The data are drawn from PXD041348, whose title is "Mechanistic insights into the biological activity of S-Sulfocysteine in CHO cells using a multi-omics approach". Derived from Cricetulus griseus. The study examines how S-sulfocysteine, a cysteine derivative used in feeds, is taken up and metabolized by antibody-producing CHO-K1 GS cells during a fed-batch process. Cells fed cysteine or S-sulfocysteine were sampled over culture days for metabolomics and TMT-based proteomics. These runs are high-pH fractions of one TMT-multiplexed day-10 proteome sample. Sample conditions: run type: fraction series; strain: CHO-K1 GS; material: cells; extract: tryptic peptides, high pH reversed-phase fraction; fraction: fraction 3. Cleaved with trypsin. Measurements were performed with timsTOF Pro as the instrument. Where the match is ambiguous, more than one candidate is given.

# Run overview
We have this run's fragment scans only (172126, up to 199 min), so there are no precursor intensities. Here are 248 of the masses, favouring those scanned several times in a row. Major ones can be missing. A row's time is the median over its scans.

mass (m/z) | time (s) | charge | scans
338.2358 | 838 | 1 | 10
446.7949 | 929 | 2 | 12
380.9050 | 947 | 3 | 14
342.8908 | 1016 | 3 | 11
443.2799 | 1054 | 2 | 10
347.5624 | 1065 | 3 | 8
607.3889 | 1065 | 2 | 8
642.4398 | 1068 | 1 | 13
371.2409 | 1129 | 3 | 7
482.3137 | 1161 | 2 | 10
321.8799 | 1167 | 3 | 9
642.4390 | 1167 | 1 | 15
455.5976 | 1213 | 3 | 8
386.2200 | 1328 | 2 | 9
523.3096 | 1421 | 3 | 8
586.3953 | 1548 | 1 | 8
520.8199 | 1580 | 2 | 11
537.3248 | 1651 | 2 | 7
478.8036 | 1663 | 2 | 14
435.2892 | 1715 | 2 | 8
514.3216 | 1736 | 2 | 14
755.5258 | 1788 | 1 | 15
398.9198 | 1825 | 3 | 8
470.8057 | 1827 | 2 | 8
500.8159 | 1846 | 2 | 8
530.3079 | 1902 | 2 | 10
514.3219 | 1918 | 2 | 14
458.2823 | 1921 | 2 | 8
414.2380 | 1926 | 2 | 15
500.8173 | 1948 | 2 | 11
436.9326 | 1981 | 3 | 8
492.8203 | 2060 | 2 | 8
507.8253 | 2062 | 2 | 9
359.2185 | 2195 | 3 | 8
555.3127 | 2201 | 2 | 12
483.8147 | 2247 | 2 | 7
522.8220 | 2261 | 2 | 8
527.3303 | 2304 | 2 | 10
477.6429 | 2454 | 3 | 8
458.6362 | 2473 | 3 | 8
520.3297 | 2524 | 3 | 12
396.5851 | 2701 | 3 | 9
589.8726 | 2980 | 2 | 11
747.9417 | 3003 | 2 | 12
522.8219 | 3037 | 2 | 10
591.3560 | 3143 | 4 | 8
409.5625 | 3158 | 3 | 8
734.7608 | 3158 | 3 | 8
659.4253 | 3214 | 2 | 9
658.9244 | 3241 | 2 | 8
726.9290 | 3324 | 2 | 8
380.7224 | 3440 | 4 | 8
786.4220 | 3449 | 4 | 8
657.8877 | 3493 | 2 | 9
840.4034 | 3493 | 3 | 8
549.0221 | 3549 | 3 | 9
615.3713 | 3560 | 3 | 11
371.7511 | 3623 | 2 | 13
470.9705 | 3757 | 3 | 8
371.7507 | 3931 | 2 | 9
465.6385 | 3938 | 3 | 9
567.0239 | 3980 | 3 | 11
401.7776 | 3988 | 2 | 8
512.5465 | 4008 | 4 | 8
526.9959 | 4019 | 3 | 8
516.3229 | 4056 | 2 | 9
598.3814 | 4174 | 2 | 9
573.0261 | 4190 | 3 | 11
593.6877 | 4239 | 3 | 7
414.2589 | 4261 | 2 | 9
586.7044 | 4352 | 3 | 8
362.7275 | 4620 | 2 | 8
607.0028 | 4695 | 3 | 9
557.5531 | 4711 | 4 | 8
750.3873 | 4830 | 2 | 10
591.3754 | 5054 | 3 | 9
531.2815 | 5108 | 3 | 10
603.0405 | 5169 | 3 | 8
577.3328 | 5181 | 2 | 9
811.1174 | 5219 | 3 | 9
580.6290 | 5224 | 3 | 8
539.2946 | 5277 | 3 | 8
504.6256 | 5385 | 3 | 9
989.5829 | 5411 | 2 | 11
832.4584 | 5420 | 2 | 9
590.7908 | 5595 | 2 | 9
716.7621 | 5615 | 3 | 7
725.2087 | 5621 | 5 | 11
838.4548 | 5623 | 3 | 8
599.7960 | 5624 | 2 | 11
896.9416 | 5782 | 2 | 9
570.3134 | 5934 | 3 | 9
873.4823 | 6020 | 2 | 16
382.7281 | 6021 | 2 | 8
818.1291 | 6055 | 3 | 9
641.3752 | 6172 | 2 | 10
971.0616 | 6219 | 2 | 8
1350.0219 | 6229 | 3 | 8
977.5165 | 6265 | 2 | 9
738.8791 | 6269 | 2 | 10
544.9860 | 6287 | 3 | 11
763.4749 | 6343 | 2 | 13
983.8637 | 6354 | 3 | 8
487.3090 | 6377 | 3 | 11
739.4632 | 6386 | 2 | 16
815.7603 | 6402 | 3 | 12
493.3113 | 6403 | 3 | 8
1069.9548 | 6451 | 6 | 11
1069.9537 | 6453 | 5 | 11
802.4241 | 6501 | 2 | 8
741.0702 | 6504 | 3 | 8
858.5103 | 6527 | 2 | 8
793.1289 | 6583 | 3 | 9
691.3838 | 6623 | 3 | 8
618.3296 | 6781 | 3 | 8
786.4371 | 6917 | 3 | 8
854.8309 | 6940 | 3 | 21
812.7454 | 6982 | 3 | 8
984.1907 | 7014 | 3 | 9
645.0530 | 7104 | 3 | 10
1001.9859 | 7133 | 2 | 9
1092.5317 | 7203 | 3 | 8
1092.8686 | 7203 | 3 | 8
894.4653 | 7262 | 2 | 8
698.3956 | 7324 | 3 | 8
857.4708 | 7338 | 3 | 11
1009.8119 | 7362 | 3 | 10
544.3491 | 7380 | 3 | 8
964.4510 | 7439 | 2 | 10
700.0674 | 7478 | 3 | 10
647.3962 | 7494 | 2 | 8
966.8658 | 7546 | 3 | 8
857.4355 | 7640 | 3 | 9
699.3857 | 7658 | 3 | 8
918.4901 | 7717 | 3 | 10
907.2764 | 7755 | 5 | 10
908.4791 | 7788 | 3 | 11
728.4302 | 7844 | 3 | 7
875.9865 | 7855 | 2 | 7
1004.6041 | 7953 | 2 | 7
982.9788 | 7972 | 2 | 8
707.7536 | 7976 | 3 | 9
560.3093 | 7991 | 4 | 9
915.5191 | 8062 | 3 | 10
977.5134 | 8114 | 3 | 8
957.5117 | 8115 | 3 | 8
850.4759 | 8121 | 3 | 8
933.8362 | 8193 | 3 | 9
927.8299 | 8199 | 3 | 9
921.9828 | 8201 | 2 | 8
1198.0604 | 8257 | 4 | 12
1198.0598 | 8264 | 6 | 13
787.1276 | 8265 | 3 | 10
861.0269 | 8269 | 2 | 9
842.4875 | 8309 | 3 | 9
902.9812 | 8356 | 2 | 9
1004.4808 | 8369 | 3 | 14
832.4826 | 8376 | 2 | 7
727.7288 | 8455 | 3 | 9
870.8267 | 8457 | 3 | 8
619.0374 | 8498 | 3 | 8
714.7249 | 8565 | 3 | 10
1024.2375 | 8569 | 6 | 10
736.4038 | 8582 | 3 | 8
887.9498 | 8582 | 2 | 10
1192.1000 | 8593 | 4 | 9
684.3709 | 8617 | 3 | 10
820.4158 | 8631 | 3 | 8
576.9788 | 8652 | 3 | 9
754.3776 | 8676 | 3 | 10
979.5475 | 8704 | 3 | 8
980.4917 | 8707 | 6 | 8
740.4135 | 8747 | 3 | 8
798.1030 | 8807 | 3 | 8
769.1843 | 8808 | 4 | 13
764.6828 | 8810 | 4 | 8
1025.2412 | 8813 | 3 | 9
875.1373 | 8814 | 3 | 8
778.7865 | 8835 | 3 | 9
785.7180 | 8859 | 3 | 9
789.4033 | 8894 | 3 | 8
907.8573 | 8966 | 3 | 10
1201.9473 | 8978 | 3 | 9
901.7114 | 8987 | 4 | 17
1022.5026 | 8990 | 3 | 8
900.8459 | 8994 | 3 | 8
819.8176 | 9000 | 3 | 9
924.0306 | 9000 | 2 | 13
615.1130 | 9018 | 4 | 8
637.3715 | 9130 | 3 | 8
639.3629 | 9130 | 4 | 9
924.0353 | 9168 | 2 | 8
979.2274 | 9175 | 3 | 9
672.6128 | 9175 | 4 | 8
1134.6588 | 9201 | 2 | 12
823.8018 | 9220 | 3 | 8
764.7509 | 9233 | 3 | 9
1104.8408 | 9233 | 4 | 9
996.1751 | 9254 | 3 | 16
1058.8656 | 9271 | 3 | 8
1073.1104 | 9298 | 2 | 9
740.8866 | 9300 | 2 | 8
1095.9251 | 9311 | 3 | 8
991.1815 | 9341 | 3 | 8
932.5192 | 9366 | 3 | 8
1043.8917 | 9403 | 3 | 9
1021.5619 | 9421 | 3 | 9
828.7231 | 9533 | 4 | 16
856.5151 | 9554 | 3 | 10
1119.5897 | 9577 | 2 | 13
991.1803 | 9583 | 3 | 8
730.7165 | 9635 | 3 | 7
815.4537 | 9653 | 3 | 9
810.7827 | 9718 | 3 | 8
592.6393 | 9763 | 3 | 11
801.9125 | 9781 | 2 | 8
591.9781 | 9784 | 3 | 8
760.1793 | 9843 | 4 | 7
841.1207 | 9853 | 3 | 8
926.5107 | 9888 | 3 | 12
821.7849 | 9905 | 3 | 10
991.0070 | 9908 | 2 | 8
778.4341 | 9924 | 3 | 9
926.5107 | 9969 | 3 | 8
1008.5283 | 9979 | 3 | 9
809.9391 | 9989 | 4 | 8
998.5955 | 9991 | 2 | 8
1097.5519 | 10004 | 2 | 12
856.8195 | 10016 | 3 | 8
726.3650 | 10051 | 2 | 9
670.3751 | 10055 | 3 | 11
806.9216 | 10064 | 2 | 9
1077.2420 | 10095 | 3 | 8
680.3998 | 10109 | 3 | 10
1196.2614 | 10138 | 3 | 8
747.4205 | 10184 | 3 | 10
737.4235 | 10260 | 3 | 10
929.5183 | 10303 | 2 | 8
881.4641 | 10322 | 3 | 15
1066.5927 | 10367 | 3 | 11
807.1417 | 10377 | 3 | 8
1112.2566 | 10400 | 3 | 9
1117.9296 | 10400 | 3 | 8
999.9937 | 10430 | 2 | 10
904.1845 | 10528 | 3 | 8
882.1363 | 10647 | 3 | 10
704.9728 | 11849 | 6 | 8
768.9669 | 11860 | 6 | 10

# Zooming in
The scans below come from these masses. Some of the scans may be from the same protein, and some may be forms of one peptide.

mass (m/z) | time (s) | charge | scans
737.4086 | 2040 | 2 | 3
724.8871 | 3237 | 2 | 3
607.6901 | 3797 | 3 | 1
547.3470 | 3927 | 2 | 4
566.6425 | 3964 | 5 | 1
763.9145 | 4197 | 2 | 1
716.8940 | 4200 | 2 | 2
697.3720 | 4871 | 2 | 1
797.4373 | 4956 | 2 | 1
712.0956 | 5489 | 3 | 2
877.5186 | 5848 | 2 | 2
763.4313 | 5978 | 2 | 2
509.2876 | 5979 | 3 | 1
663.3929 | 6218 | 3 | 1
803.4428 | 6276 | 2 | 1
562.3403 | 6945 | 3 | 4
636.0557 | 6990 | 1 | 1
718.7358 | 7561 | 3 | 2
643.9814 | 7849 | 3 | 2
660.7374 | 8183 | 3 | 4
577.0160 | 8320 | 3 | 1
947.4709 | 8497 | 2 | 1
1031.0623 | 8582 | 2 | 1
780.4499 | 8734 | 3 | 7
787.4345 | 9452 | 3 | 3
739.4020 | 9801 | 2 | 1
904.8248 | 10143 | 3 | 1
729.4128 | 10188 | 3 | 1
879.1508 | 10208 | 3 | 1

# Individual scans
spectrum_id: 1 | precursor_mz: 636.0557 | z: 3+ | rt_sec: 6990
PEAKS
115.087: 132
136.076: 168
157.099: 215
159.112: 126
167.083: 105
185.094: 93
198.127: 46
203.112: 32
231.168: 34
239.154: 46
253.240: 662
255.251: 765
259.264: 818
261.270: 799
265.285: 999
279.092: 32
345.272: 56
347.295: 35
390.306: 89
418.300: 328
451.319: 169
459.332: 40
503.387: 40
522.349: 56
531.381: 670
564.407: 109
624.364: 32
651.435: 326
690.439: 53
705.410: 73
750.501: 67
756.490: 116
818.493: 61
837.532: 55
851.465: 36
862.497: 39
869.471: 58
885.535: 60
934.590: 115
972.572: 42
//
Candidate: [+304.2071]-IIPQESPSVSLK[+304.2071]
Estimated confidence: high, 99%
Fragment matches: y1 = 451.32, y2 = 564.41, y3 = 651.44, y4 = 750.50, y5 = 837.53, y6 = 934.59, b1 = 418.30, b2 = 531.38, b4 = 756.49, b5 = 885.54, b6 = 972.57, a1 = 390.31, a2 = 503.39

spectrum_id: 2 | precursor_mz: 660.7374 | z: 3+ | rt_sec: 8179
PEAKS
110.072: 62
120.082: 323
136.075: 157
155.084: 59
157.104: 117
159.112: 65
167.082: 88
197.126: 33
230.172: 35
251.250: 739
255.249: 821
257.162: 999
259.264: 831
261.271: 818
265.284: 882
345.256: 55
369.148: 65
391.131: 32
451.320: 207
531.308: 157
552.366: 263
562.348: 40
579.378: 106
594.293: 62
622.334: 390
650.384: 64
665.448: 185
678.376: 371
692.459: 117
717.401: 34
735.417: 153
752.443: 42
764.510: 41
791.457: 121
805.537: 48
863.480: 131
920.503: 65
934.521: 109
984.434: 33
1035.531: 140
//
Candidate: [+304.2071]-STELQALQILQK[+304.2071]
Estimated confidence: fairly high, 90%
Fragment matches: y1 = 451.32, y2 = 579.38, y3 = 692.46, y4 = 805.54, b3 = 622.33, b4 = 735.42, b5 = 863.48, b6 = 934.52, y2-17 = 562.35, b4-18 = 717.40

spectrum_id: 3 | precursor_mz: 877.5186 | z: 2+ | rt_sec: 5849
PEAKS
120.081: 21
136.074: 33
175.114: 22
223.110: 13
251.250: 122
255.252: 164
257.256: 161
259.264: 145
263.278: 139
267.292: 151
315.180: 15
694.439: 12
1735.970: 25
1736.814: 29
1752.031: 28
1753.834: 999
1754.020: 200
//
Candidate: [+304.2071]-NGETLQISVGK[+304.2071]
Estimated confidence: low, 60%
Fragment matches: y4 = 694.44, precursor = 1754.02

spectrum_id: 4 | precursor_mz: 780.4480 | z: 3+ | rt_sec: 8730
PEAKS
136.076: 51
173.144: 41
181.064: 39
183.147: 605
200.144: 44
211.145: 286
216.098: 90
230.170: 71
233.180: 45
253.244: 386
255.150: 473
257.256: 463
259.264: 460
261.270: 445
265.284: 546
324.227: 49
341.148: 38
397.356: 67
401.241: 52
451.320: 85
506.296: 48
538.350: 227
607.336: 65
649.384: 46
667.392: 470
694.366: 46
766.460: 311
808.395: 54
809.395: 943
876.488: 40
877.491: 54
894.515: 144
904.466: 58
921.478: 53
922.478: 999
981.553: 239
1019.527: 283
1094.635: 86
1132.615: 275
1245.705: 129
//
Candidate: [+304.2071]-SNTSDIPLLLSQVESK[+304.2071]
Estimated confidence: high, 99%
Fragment matches: y1 = 451.32, y2 = 538.35, y3 = 667.39, y4 = 766.46, y5 = 894.52, y6 = 981.55, y7 = 1094.64, b3 = 607.34, b4 = 694.37, b5 = 809.40, b6 = 922.48, b7 = 1019.53, b8 = 1132.62, b9 = 1245.71, y3-18 = 649.38, y5-17 = 877.49, b6-18 = 904.47, int(IP-28) = 183.15, int(IP) = 211.15, int(NT) = 216.10, int(IPL) = 324.23

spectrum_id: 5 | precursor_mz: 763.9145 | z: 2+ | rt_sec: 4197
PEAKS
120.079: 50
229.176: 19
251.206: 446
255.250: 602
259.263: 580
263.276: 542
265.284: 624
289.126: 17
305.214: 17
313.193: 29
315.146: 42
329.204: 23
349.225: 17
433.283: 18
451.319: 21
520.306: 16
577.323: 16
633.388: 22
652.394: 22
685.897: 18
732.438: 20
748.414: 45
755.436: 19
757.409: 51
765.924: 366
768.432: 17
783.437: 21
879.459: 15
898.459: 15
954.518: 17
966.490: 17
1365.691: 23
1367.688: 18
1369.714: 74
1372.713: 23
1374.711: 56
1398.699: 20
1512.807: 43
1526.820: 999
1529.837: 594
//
Candidate: [+304.2071]-SGVQVFQQSSR
Estimated confidence: low, 60%
Fragment matches: precursor = 1526.82, imm F = 120.08, tag ion = 305.21

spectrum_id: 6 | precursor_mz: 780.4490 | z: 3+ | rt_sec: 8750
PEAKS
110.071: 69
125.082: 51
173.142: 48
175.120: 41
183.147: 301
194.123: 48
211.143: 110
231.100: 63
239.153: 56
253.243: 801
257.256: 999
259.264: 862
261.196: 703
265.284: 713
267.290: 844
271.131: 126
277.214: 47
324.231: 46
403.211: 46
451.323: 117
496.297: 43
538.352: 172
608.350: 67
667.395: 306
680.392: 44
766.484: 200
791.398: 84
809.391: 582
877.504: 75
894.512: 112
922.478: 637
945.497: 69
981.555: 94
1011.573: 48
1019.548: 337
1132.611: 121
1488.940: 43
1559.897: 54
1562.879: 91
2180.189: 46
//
The same precursor as scan 4 and at about the same time. Recurring here: scan 4's b6, b7, b8, y1, y2, y3, y5 and y6.
Candidate: [+304.2071]-SNTSDIPLLLSQVESK[+304.2071]
Estimated confidence: high, 99%
Fragment matches: y1 = 451.32, y2 = 538.35, y3 = 667.40, y5 = 894.51, y6 = 981.56, b5 = 809.39, b6 = 922.48, b7 = 1019.55, b8 = 1132.61, y5-17 = 877.50, b5-18 = 791.40, int(IPL) = 324.23

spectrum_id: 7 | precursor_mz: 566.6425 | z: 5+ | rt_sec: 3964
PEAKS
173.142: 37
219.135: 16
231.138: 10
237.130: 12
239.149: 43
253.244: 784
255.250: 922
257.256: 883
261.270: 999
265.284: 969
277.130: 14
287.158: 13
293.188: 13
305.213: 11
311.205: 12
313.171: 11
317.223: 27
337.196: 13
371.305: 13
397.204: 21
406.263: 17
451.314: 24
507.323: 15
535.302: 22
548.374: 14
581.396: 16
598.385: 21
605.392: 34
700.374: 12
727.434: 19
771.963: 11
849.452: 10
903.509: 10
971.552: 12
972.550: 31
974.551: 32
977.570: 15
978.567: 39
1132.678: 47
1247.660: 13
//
Candidate: unassigned

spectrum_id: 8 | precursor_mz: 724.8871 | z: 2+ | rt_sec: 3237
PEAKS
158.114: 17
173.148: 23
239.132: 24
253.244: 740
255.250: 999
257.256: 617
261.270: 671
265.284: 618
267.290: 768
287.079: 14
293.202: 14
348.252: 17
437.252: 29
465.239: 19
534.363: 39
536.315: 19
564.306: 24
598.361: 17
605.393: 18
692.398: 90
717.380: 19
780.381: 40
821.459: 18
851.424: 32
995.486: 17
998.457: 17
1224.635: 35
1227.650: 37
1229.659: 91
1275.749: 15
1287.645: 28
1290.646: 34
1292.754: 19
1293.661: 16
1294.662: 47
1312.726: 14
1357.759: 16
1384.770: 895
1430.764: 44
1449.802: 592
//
Candidate: [+304.2071]-C[+57.0215]VESAM[+15.9949]K[+304.2071]
Estimated confidence: fairly high, 90%
Fragment matches: y2 = 598.36, b1 = 465.24, b2 = 564.31, b4 = 780.38, b5 = 851.42, b6 = 998.46, y3-64 = 605.39, y5-64 = 821.46, a1 = 437.25, a2 = 536.32

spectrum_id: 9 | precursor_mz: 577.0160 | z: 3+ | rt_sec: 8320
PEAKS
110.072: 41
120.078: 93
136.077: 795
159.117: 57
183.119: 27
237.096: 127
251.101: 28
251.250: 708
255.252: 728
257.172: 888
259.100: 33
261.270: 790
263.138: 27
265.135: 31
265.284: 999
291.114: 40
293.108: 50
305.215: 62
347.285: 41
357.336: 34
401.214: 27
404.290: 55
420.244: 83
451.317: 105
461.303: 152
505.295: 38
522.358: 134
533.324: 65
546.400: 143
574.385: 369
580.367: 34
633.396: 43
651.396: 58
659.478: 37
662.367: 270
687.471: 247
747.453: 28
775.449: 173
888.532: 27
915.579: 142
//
Candidate: [+304.2071]-VGLLLDYEAK[+304.2071]
Estimated confidence: high, 99%
Fragment matches: y1 = 451.32, y2 = 522.36, y3 = 651.40, b2 = 461.30, b3 = 574.39, b4 = 687.47, b6 = 915.58, a4 = 659.48, imm Y = 136.08, tag ion = 305.22

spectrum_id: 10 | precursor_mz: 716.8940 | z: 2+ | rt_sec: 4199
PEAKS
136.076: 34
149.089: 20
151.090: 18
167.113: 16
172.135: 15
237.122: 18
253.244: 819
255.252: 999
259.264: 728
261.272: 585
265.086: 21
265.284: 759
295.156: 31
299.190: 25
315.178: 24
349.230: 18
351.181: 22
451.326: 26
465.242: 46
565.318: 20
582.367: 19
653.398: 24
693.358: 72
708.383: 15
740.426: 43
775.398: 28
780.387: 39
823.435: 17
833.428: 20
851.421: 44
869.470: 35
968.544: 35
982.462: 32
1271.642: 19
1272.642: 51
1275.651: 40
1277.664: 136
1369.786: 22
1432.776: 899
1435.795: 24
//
Relative to scan 8, the neutral mass is about 15.99 Da lighter. Recurring here: that scan's b1, b4 and b5. Moved by the same mass: scan 8's b6 to 982.46, y2 to 582.37.
Candidate: [+304.2071]-C[+57.0215]VESAMK[+304.2071]
Estimated confidence: fairly high, 90%
Fragment matches: y1 = 451.33, y2 = 582.37, y3 = 653.40, y4 = 740.43, y5 = 869.47, y6 = 968.54, b1 = 465.24, b3 = 693.36, b4 = 780.39, b5 = 851.42, b6 = 982.46, b5-18 = 833.43, a5 = 823.44, precursor-17^2 = 708.38, precursor = 1432.78

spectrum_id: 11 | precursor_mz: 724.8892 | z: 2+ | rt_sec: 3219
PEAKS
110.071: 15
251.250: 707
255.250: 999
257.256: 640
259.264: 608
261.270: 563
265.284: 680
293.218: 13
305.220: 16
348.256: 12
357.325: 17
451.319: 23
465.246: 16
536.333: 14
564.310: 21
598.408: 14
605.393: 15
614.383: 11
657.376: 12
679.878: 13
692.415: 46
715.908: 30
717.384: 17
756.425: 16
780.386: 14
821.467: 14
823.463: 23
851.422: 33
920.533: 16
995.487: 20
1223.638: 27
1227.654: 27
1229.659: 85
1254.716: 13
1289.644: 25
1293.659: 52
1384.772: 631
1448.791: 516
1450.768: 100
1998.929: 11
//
Same precursor as scan 8 and at about the same time. The peaks in common include that scan's b1, b2, b4 and b5.
Candidate: [+304.2071]-C[+57.0215]VESAM[+15.9949]K[+304.2071]
Estimated confidence: fairly high, 90%
Fragment matches: y1 = 451.32, y4 = 756.43, b1 = 465.25, b2 = 564.31, b4 = 780.39, b5 = 851.42, y3-64 = 605.39, y5-64 = 821.47, y6-64 = 920.53

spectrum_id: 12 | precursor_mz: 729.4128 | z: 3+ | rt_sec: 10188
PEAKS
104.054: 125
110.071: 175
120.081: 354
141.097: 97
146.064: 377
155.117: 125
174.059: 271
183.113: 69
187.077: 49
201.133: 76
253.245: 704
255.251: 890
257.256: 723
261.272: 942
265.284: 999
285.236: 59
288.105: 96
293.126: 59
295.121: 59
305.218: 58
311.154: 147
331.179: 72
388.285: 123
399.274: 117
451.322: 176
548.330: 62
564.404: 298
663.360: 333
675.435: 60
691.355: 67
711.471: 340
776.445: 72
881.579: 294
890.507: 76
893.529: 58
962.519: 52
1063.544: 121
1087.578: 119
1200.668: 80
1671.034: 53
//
Candidate: [+42.0106]-MNIDDK[+304.2071]LEGLFLK[+304.2071]
Estimated confidence: high, 99%
Fragment matches: y1 = 451.32, y2 = 564.40, y3 = 711.47, y5 = 881.58, y9 = 1671.03, y10^2 = 893.53, b1 = 174.06, b2 = 288.11, b6 = 1063.54, a1 = 146.06, int(DDK[+304.2071]) = 663.36, int(K[+304.2071]LE) = 675.44, int(IDDK[+304.2071]) = 776.45, imm M = 104.05, imm F = 120.08

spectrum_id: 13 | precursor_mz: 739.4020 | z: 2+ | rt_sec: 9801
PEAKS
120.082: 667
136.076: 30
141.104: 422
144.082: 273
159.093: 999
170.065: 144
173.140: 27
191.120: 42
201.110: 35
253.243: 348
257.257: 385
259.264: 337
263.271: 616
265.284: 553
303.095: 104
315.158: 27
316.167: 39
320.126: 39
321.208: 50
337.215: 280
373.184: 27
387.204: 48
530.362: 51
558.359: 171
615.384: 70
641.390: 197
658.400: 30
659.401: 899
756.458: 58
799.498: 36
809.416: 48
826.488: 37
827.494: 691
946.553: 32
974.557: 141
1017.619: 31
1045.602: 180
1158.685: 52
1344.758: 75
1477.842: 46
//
Candidate: [+304.2071]-GPVTPAFALWD
Estimated confidence: high, 99%
Fragment matches: y2 = 320.13, b3 = 558.36, b4 = 659.40, b5 = 756.46, b6 = 827.49, b7 = 974.56, b8 = 1045.60, b9 = 1158.69, b10 = 1344.76, b4-18 = 641.39, a3 = 530.36, a6 = 799.50, int(PAF) = 316.17, int(PAFA) = 387.20, imm F = 120.08, imm W = 159.09

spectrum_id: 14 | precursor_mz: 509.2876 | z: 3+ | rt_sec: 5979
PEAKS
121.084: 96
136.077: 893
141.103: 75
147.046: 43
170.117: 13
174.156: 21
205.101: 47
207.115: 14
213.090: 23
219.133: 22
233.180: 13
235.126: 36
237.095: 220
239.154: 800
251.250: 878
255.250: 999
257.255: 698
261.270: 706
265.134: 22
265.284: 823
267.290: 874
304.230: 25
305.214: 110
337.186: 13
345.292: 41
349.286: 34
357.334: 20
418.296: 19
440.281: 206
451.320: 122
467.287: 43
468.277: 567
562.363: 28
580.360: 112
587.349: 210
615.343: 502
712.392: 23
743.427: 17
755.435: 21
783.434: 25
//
Candidate: [+304.2071]-YFPAYEK[+304.2071]
Estimated confidence: high, 99%
Fragment matches: y1 = 451.32, y2 = 580.36, y3 = 743.43, b1 = 468.28, b2 = 615.34, b3 = 712.39, b4 = 783.43, a1 = 440.28, a2 = 587.35, a4 = 755.44, imm Y = 136.08, tag ion = 305.21

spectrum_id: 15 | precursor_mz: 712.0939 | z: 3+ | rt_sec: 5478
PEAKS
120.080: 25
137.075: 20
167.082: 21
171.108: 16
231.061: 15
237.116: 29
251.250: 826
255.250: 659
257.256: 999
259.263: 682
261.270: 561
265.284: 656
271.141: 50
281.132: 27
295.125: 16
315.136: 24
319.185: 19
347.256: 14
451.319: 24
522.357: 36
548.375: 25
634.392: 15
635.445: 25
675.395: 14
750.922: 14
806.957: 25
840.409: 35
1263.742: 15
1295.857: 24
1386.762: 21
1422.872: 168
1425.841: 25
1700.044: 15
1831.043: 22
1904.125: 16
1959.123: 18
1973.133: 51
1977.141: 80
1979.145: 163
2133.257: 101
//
Candidate: [+304.2071]-EGYADK[+304.2071]NLIAK[+304.2071]
Estimated confidence: fairly high, 90%
Fragment matches: y1 = 451.32, y2 = 522.36, y3 = 635.45, b5 = 840.41, b7 = 1386.76, b9^2 = 806.96

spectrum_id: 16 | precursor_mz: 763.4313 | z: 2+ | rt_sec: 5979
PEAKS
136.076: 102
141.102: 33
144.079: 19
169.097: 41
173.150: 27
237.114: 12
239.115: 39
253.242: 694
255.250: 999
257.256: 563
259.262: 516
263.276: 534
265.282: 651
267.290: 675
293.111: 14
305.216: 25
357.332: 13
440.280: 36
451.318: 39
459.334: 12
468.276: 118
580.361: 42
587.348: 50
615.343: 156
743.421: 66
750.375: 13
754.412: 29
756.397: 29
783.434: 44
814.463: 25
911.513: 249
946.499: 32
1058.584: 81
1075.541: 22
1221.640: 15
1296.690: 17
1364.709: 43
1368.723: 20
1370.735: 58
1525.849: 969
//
Same neutral mass as scan 14, in a different charge state and at about the same time. Recurring here: that scan's b1, b2, b4, y1, y2 and y3.
Candidate: [+304.2071]-YFPAYEK[+304.2071]
Estimated confidence: high, 99%
Fragment matches: y1 = 451.32, y2 = 580.36, y3 = 743.42, y4 = 814.46, y5 = 911.51, y6 = 1058.58, b1 = 468.28, b2 = 615.34, b4 = 783.43, b5 = 946.50, b6 = 1075.54, a1 = 440.28, a2 = 587.35, precursor = 1525.85, imm Y = 136.08, tag ion = 305.22

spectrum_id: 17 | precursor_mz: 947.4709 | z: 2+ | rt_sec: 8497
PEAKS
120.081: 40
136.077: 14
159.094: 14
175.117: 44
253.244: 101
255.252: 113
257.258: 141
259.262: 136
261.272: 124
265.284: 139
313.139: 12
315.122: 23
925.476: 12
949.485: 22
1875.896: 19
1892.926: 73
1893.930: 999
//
Candidate: [+304.2071]-LMFNDFLSSSSDAR
Estimated confidence: low, 60%
Fragment matches: y1 = 175.12, b5 = 925.48, precursor = 1893.93, imm F = 120.08

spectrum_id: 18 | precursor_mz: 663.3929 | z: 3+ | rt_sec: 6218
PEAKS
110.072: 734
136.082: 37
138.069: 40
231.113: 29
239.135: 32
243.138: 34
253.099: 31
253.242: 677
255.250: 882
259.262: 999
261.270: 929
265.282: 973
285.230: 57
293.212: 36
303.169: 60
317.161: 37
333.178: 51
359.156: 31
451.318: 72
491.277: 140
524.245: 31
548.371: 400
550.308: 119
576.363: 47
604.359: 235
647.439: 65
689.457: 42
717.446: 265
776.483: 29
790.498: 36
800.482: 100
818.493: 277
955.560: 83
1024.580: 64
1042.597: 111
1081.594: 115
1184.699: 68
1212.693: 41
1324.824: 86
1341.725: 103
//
Candidate: [+304.2071]-GELLTHSGLEVPK[+304.2071]
Estimated confidence: high, 99%
Fragment matches: y1 = 451.32, y2 = 548.37, y3 = 647.44, y4 = 776.48, b2 = 491.28, b3 = 604.36, b4 = 717.45, b5 = 818.49, b6 = 955.56, b7 = 1042.60, b8^2 = 550.31, b9 = 1212.69, b10 = 1341.73, b5-18 = 800.48, b7-18 = 1024.58, b8-18 = 1081.59, a3 = 576.36, a5 = 790.50, a9 = 1184.70, imm H = 110.07

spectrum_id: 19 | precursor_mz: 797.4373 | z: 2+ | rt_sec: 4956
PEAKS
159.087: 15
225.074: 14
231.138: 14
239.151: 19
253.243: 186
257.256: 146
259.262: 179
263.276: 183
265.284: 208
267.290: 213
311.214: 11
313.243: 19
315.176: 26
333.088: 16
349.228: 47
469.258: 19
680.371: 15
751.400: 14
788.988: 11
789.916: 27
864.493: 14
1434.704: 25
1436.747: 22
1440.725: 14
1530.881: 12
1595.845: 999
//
Candidate: unknown

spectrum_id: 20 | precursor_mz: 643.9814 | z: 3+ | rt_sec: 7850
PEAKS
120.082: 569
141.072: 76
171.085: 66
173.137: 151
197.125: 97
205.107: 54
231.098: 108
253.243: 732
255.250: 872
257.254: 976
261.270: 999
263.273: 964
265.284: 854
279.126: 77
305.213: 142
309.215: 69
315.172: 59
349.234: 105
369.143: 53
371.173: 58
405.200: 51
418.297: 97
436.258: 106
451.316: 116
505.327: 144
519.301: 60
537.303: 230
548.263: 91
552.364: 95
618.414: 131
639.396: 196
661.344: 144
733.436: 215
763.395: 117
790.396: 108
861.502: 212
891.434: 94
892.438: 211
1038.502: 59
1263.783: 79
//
Candidate: [+304.2071]-MTPEEFTEIMNQR
Estimated confidence: high, 99%
Fragment matches: y4 = 548.26, y5 = 661.34, y6 = 790.40, y7 = 891.43, y8 = 1038.50, b1 = 436.26, b2 = 537.30, b4 = 763.40, b5 = 892.44, imm F = 120.08, tag ion = 305.21
Probably mixed in: [+304.2071]-ISLDQIDSLSTK[+304.2071], 3+, precursor 643.38. Ions: y1 = 451.32, b2 = 505.33, y2 = 552.36, b3 = 618.41, y3 = 639.40, b4 = 733.44, b5 = 861.50

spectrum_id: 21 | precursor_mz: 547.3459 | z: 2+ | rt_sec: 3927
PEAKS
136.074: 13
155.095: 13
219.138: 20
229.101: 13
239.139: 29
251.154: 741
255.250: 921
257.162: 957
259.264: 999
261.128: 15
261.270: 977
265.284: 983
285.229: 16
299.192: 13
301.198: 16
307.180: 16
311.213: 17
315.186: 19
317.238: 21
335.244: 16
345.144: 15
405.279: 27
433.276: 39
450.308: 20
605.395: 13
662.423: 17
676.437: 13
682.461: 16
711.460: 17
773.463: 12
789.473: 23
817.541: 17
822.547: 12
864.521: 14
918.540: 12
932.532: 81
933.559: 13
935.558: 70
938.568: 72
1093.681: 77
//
Candidate: no reliable match

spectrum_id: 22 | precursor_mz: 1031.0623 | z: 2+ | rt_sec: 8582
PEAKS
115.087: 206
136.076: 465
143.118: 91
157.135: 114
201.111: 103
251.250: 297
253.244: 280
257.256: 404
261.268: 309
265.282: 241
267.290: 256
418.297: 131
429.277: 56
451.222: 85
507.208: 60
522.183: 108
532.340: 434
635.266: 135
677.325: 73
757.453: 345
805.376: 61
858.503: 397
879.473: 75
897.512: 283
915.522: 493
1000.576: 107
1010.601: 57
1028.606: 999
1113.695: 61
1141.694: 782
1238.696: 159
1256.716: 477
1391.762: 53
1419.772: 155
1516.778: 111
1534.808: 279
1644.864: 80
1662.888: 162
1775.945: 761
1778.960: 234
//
Candidate: not identified

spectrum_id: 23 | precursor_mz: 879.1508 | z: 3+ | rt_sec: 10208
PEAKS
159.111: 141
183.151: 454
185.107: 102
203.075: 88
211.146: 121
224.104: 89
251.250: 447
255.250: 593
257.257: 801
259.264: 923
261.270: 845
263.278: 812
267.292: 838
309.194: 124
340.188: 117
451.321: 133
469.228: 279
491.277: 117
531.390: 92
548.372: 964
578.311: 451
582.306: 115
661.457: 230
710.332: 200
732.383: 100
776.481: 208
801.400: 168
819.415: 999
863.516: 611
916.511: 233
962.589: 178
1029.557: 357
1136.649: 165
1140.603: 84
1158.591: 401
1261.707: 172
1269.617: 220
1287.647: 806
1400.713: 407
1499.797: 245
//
Candidate: [+304.2071]-DASPGSPLEELVSSVSDLPK[+304.2071]
Estimated confidence: high, 99%
Fragment matches: y1 = 451.32, y2 = 548.37, y3 = 661.46, y4 = 776.48, y5 = 863.52, y6 = 962.59, y8 = 1136.65, b2 = 491.28, b3 = 578.31, b5 = 732.38, b6 = 819.42, b8 = 1029.56, b9 = 1158.59, b10 = 1287.65, b11 = 1400.71, b12 = 1499.80, b6-18 = 801.40, b9-18 = 1140.60, b10-18 = 1269.62, int(PL-28) = 183.15, int(PL) = 211.15, int(PLE) = 340.19, int(PLEE) = 469.23

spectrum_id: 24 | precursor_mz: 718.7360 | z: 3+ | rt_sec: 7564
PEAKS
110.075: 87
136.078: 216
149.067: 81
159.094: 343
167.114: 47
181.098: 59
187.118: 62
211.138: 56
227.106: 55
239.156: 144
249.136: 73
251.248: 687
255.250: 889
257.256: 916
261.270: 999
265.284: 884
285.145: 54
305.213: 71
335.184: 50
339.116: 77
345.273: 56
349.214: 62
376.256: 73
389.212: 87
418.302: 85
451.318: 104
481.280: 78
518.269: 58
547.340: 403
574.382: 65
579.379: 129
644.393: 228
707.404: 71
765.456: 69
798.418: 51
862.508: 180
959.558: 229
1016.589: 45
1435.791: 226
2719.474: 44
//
Candidate: [+304.2071]-IEPPPPEMPPWQK[+304.2071]
Estimated confidence: high, 99%
Fragment matches: y1 = 451.32, y2 = 579.38, y3 = 765.46, y4 = 862.51, y5 = 959.56, b1 = 418.30, b2 = 547.34, b3 = 644.39, imm W = 159.09, tag ion = 305.21

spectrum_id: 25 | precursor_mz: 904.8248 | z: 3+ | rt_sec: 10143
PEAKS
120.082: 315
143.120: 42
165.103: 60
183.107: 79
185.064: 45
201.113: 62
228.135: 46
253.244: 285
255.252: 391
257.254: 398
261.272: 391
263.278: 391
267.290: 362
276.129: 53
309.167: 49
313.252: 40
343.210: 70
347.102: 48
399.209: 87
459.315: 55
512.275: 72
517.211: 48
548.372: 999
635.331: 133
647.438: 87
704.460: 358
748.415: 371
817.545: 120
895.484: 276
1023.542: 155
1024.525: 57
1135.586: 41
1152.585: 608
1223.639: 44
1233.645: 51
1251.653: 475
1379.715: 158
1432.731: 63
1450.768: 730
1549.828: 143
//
Candidate: [+304.2071]-NSEIFQEVQAVC[+57.0215]DALGVPK[+304.2071]
Estimated confidence: high, 99%
Fragment matches: y2 = 548.37, y3 = 647.44, y4 = 704.46, y5 = 817.55, b3 = 635.33, b4 = 748.42, b5 = 895.48, b6 = 1023.54, b7 = 1152.59, b8 = 1251.65, b9 = 1379.72, b11 = 1549.83, b8-18 = 1233.65, b10-18 = 1432.73, int(VQ) = 228.14, int(C[+57.0215]DA) = 347.10, imm F = 120.08

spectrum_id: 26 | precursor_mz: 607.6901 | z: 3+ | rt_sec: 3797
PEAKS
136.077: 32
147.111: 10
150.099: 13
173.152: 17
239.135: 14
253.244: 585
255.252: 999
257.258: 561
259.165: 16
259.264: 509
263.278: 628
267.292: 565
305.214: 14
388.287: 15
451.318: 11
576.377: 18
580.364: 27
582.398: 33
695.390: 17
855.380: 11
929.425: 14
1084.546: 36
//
Candidate: [+304.2071]-K[+304.2071]PYEDEK[+304.2071]
Estimated confidence: fairly high, 90%
Fragment matches: y1 = 451.32, y2 = 580.36, y3 = 695.39, y6 = 1084.55, imm Y = 136.08, tag ion = 305.21

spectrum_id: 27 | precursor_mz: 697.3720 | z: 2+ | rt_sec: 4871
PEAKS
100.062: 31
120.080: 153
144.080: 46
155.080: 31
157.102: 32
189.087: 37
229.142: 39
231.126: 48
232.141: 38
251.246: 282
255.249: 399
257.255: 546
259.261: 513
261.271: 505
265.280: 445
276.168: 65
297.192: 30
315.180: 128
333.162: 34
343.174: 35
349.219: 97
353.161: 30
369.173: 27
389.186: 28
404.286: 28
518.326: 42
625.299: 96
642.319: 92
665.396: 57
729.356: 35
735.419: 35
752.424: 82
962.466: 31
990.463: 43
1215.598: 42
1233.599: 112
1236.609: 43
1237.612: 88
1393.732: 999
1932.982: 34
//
Candidate: [+304.2071]-VNFSPPGDTR
Estimated confidence: fairly high, 90%
Fragment matches: y2 = 276.17, y6 = 642.32, y7 = 729.36, y9 = 990.46, b1 = 404.29, b2 = 518.33, b3 = 665.40, b4 = 752.42, y6-17 = 625.30, imm F = 120.08

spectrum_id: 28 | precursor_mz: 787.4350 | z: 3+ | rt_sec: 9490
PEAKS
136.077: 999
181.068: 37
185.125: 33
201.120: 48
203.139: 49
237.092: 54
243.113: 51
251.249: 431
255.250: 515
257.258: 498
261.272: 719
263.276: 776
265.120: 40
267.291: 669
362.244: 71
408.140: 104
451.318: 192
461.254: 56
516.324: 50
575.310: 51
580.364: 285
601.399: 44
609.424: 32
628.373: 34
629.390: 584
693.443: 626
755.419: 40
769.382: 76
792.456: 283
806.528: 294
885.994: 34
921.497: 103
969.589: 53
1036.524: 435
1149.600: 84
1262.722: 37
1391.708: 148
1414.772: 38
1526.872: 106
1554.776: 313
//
Candidate: [+304.2071]-GPGIYEDLQNYILEK[+304.2071]
Estimated confidence: high, 99%
Fragment matches: y1 = 451.32, y2 = 580.36, y3 = 693.44, y4 = 806.53, y5 = 969.59, b4 = 629.39, b5 = 792.46, b6 = 921.50, b7 = 1036.52, b8 = 1149.60, b10 = 1391.71, b11 = 1554.78, a4 = 601.40, int(YED) = 408.14, imm Y = 136.08

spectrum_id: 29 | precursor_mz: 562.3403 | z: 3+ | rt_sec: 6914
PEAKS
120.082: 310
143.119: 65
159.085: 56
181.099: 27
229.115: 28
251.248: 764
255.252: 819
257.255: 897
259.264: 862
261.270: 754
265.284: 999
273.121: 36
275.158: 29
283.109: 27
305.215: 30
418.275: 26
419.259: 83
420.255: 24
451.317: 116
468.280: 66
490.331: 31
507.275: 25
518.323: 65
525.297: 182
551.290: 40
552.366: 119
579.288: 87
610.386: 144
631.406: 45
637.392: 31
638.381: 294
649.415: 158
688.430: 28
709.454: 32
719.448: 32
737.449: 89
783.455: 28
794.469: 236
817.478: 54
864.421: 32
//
Candidate: [+304.2071]-YGLVGLEPTK[+304.2071]
Estimated confidence: high, 99%
Fragment matches: y1 = 451.32, y2 = 552.37, y3 = 649.42, b1 = 468.28, b2 = 525.30, b3 = 638.38, b4 = 737.45, b5 = 794.47, y3-18 = 631.41, a3 = 610.39, a4 = 709.45, tag ion = 305.22

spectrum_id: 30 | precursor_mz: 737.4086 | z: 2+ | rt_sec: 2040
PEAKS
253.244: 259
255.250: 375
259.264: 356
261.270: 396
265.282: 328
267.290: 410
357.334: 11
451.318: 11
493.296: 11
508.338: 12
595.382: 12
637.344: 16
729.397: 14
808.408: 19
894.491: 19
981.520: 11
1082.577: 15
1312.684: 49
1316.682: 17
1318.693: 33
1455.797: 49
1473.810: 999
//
Candidate: [+304.2071]-TSSGGGGGTGK[+304.2071]
Estimated confidence: fairly high, 90%
Fragment matches: y1 = 451.32, y2 = 508.34, y8 = 894.49, y9 = 981.52, b2 = 493.30, b4 = 637.34, b7 = 808.41, precursor = 1473.81

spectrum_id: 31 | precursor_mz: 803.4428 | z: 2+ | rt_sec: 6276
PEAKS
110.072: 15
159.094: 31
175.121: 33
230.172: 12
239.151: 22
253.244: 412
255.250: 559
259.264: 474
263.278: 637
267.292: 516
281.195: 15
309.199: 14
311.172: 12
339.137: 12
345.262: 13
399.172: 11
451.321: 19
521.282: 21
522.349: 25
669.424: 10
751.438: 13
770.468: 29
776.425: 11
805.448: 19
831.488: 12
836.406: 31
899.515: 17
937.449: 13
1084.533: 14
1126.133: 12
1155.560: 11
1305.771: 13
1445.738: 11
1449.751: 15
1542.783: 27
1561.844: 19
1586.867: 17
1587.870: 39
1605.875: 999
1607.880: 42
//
Candidate: [+304.2071]-SEWETFAK[+304.2071]
Estimated confidence: fairly high, 90%
Fragment matches: y1 = 451.32, y2 = 522.35, y3 = 669.42, y4 = 770.47, y5 = 899.52, b2 = 521.28, b4 = 836.41, b5 = 937.45, b6 = 1084.53, b7 = 1155.56, precursor = 1605.88, imm W = 159.09

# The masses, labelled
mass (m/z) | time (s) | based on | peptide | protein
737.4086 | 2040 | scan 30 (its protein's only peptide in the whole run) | [+304.2071]-TSSGGGGGTGK[+304.2071] | Erc2 (rests on one peptide)
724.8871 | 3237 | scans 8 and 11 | [+304.2071]-C[+57.0215]VESAM[+15.9949]K[+304.2071] | Glutathione S-transferase (A0A8C2QK40)
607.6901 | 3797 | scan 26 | [+304.2071]-K[+304.2071]PYEDEK[+304.2071] | Glutathione S-transferase (A0A8C2QK40)
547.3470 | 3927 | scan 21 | unknown | -
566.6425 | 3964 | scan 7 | unknown | -
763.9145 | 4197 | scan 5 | [+304.2071]-SGVQVFQQSSR (uncertain) | Xrn1, if the peptide is right
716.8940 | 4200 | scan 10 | [+304.2071]-C[+57.0215]VESAMK[+304.2071] | Glutathione S-transferase (A0A8C2QK40)
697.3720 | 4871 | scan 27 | [+304.2071]-VNFSPPGDTR | Hmgcs2
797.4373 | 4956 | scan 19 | unknown | -
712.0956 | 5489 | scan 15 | [+304.2071]-EGYADK[+304.2071]NLIAK[+304.2071] | Bud31
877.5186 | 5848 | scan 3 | [+304.2071]-NGETLQISVGK[+304.2071] (uncertain) | Tmx4, if the peptide is right
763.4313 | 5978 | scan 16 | [+304.2071]-YFPAYEK[+304.2071] | Glutathione S-transferase (A0A8C2QK40)
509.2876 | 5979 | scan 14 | [+304.2071]-YFPAYEK[+304.2071] | Glutathione S-transferase (A0A8C2QK40)
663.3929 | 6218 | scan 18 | [+304.2071]-GELLTHSGLEVPK[+304.2071] | Spryd4
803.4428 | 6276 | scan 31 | [+304.2071]-SEWETFAK[+304.2071] | Tmx4
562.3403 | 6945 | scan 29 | [+304.2071]-YGLVGLEPTK[+304.2071] | Spryd4
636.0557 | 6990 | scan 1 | [+304.2071]-IIPQESPSVSLK[+304.2071] | Xrn1
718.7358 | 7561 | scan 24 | [+304.2071]-IEPPPPEMPPWQK[+304.2071] | Fam98b
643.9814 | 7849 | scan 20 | [+304.2071]-MTPEEFTEIMNQR | Hmgcs2
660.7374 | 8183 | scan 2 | [+304.2071]-STELQALQILQK[+304.2071] | Fam98b
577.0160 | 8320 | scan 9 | [+304.2071]-VGLLLDYEAK[+304.2071] | Spryd4
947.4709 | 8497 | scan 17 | [+304.2071]-LMFNDFLSSSSDAR (uncertain) | Hmgcs2, if the peptide is right
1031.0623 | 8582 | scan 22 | unknown | -
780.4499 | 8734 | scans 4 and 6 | [+304.2071]-SNTSDIPLLLSQVESK[+304.2071] | Fam98b
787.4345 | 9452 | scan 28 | [+304.2071]-GPGIYEDLQNYILEK[+304.2071] | Tmx4
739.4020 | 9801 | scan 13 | [+304.2071]-GPVTPAFALWD | Spryd4
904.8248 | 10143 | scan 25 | [+304.2071]-NSEIFQEVQAVC[+57.0215]DALGVPK[+304.2071] | Fam98b
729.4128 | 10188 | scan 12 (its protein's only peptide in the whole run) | [+42.0106]-MNIDDK[+304.2071]LEGLFLK[+304.2071] | Znf148 (rests on one peptide)
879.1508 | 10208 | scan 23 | [+304.2071]-DASPGSPLEELVSSVSDLPK[+304.2071] | Hmgcs2

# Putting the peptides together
- Scans 2, 4, 6, 24 and 25: 4 peptides of LOW QUALITY PROTEIN: protein FAM98B isoform X2 (Fam98b, A0A9J7JLZ0). These scans cover residues 121-132, 143-177 and 315-327 of its 428 residues.
- Scans 8, 10, 11, 14, 16 and 26: 3 peptides of Glutathione S-transferase (A0A8C2QK40). These scans cover residues 132-138 and 205-218 of its 221 residues.
- Scans 9, 13, 18 and 29: 4 peptides of SPRY domain-containing protein 4 (Spryd4, G3HRN5). These scans cover residues 54-63, 151-160 and 182-205 of its 207 residues.
- Scans 20, 23 and 27: 3 peptides of Hydroxymethylglutaryl-CoA synthase (Hmgcs2, G3HP76). These scans cover residues 428-447, 455-467 and 474-483 of its 508 residues. Scan 17 may belong here too.
- Scans 28 and 31: 2 peptides of Thioredoxin-related transmembrane protein 4 (Tmx4, A0A8C2QG11). These scans cover residues 68-75 and 120-134 of its 341 residues. Scan 3 may belong here too.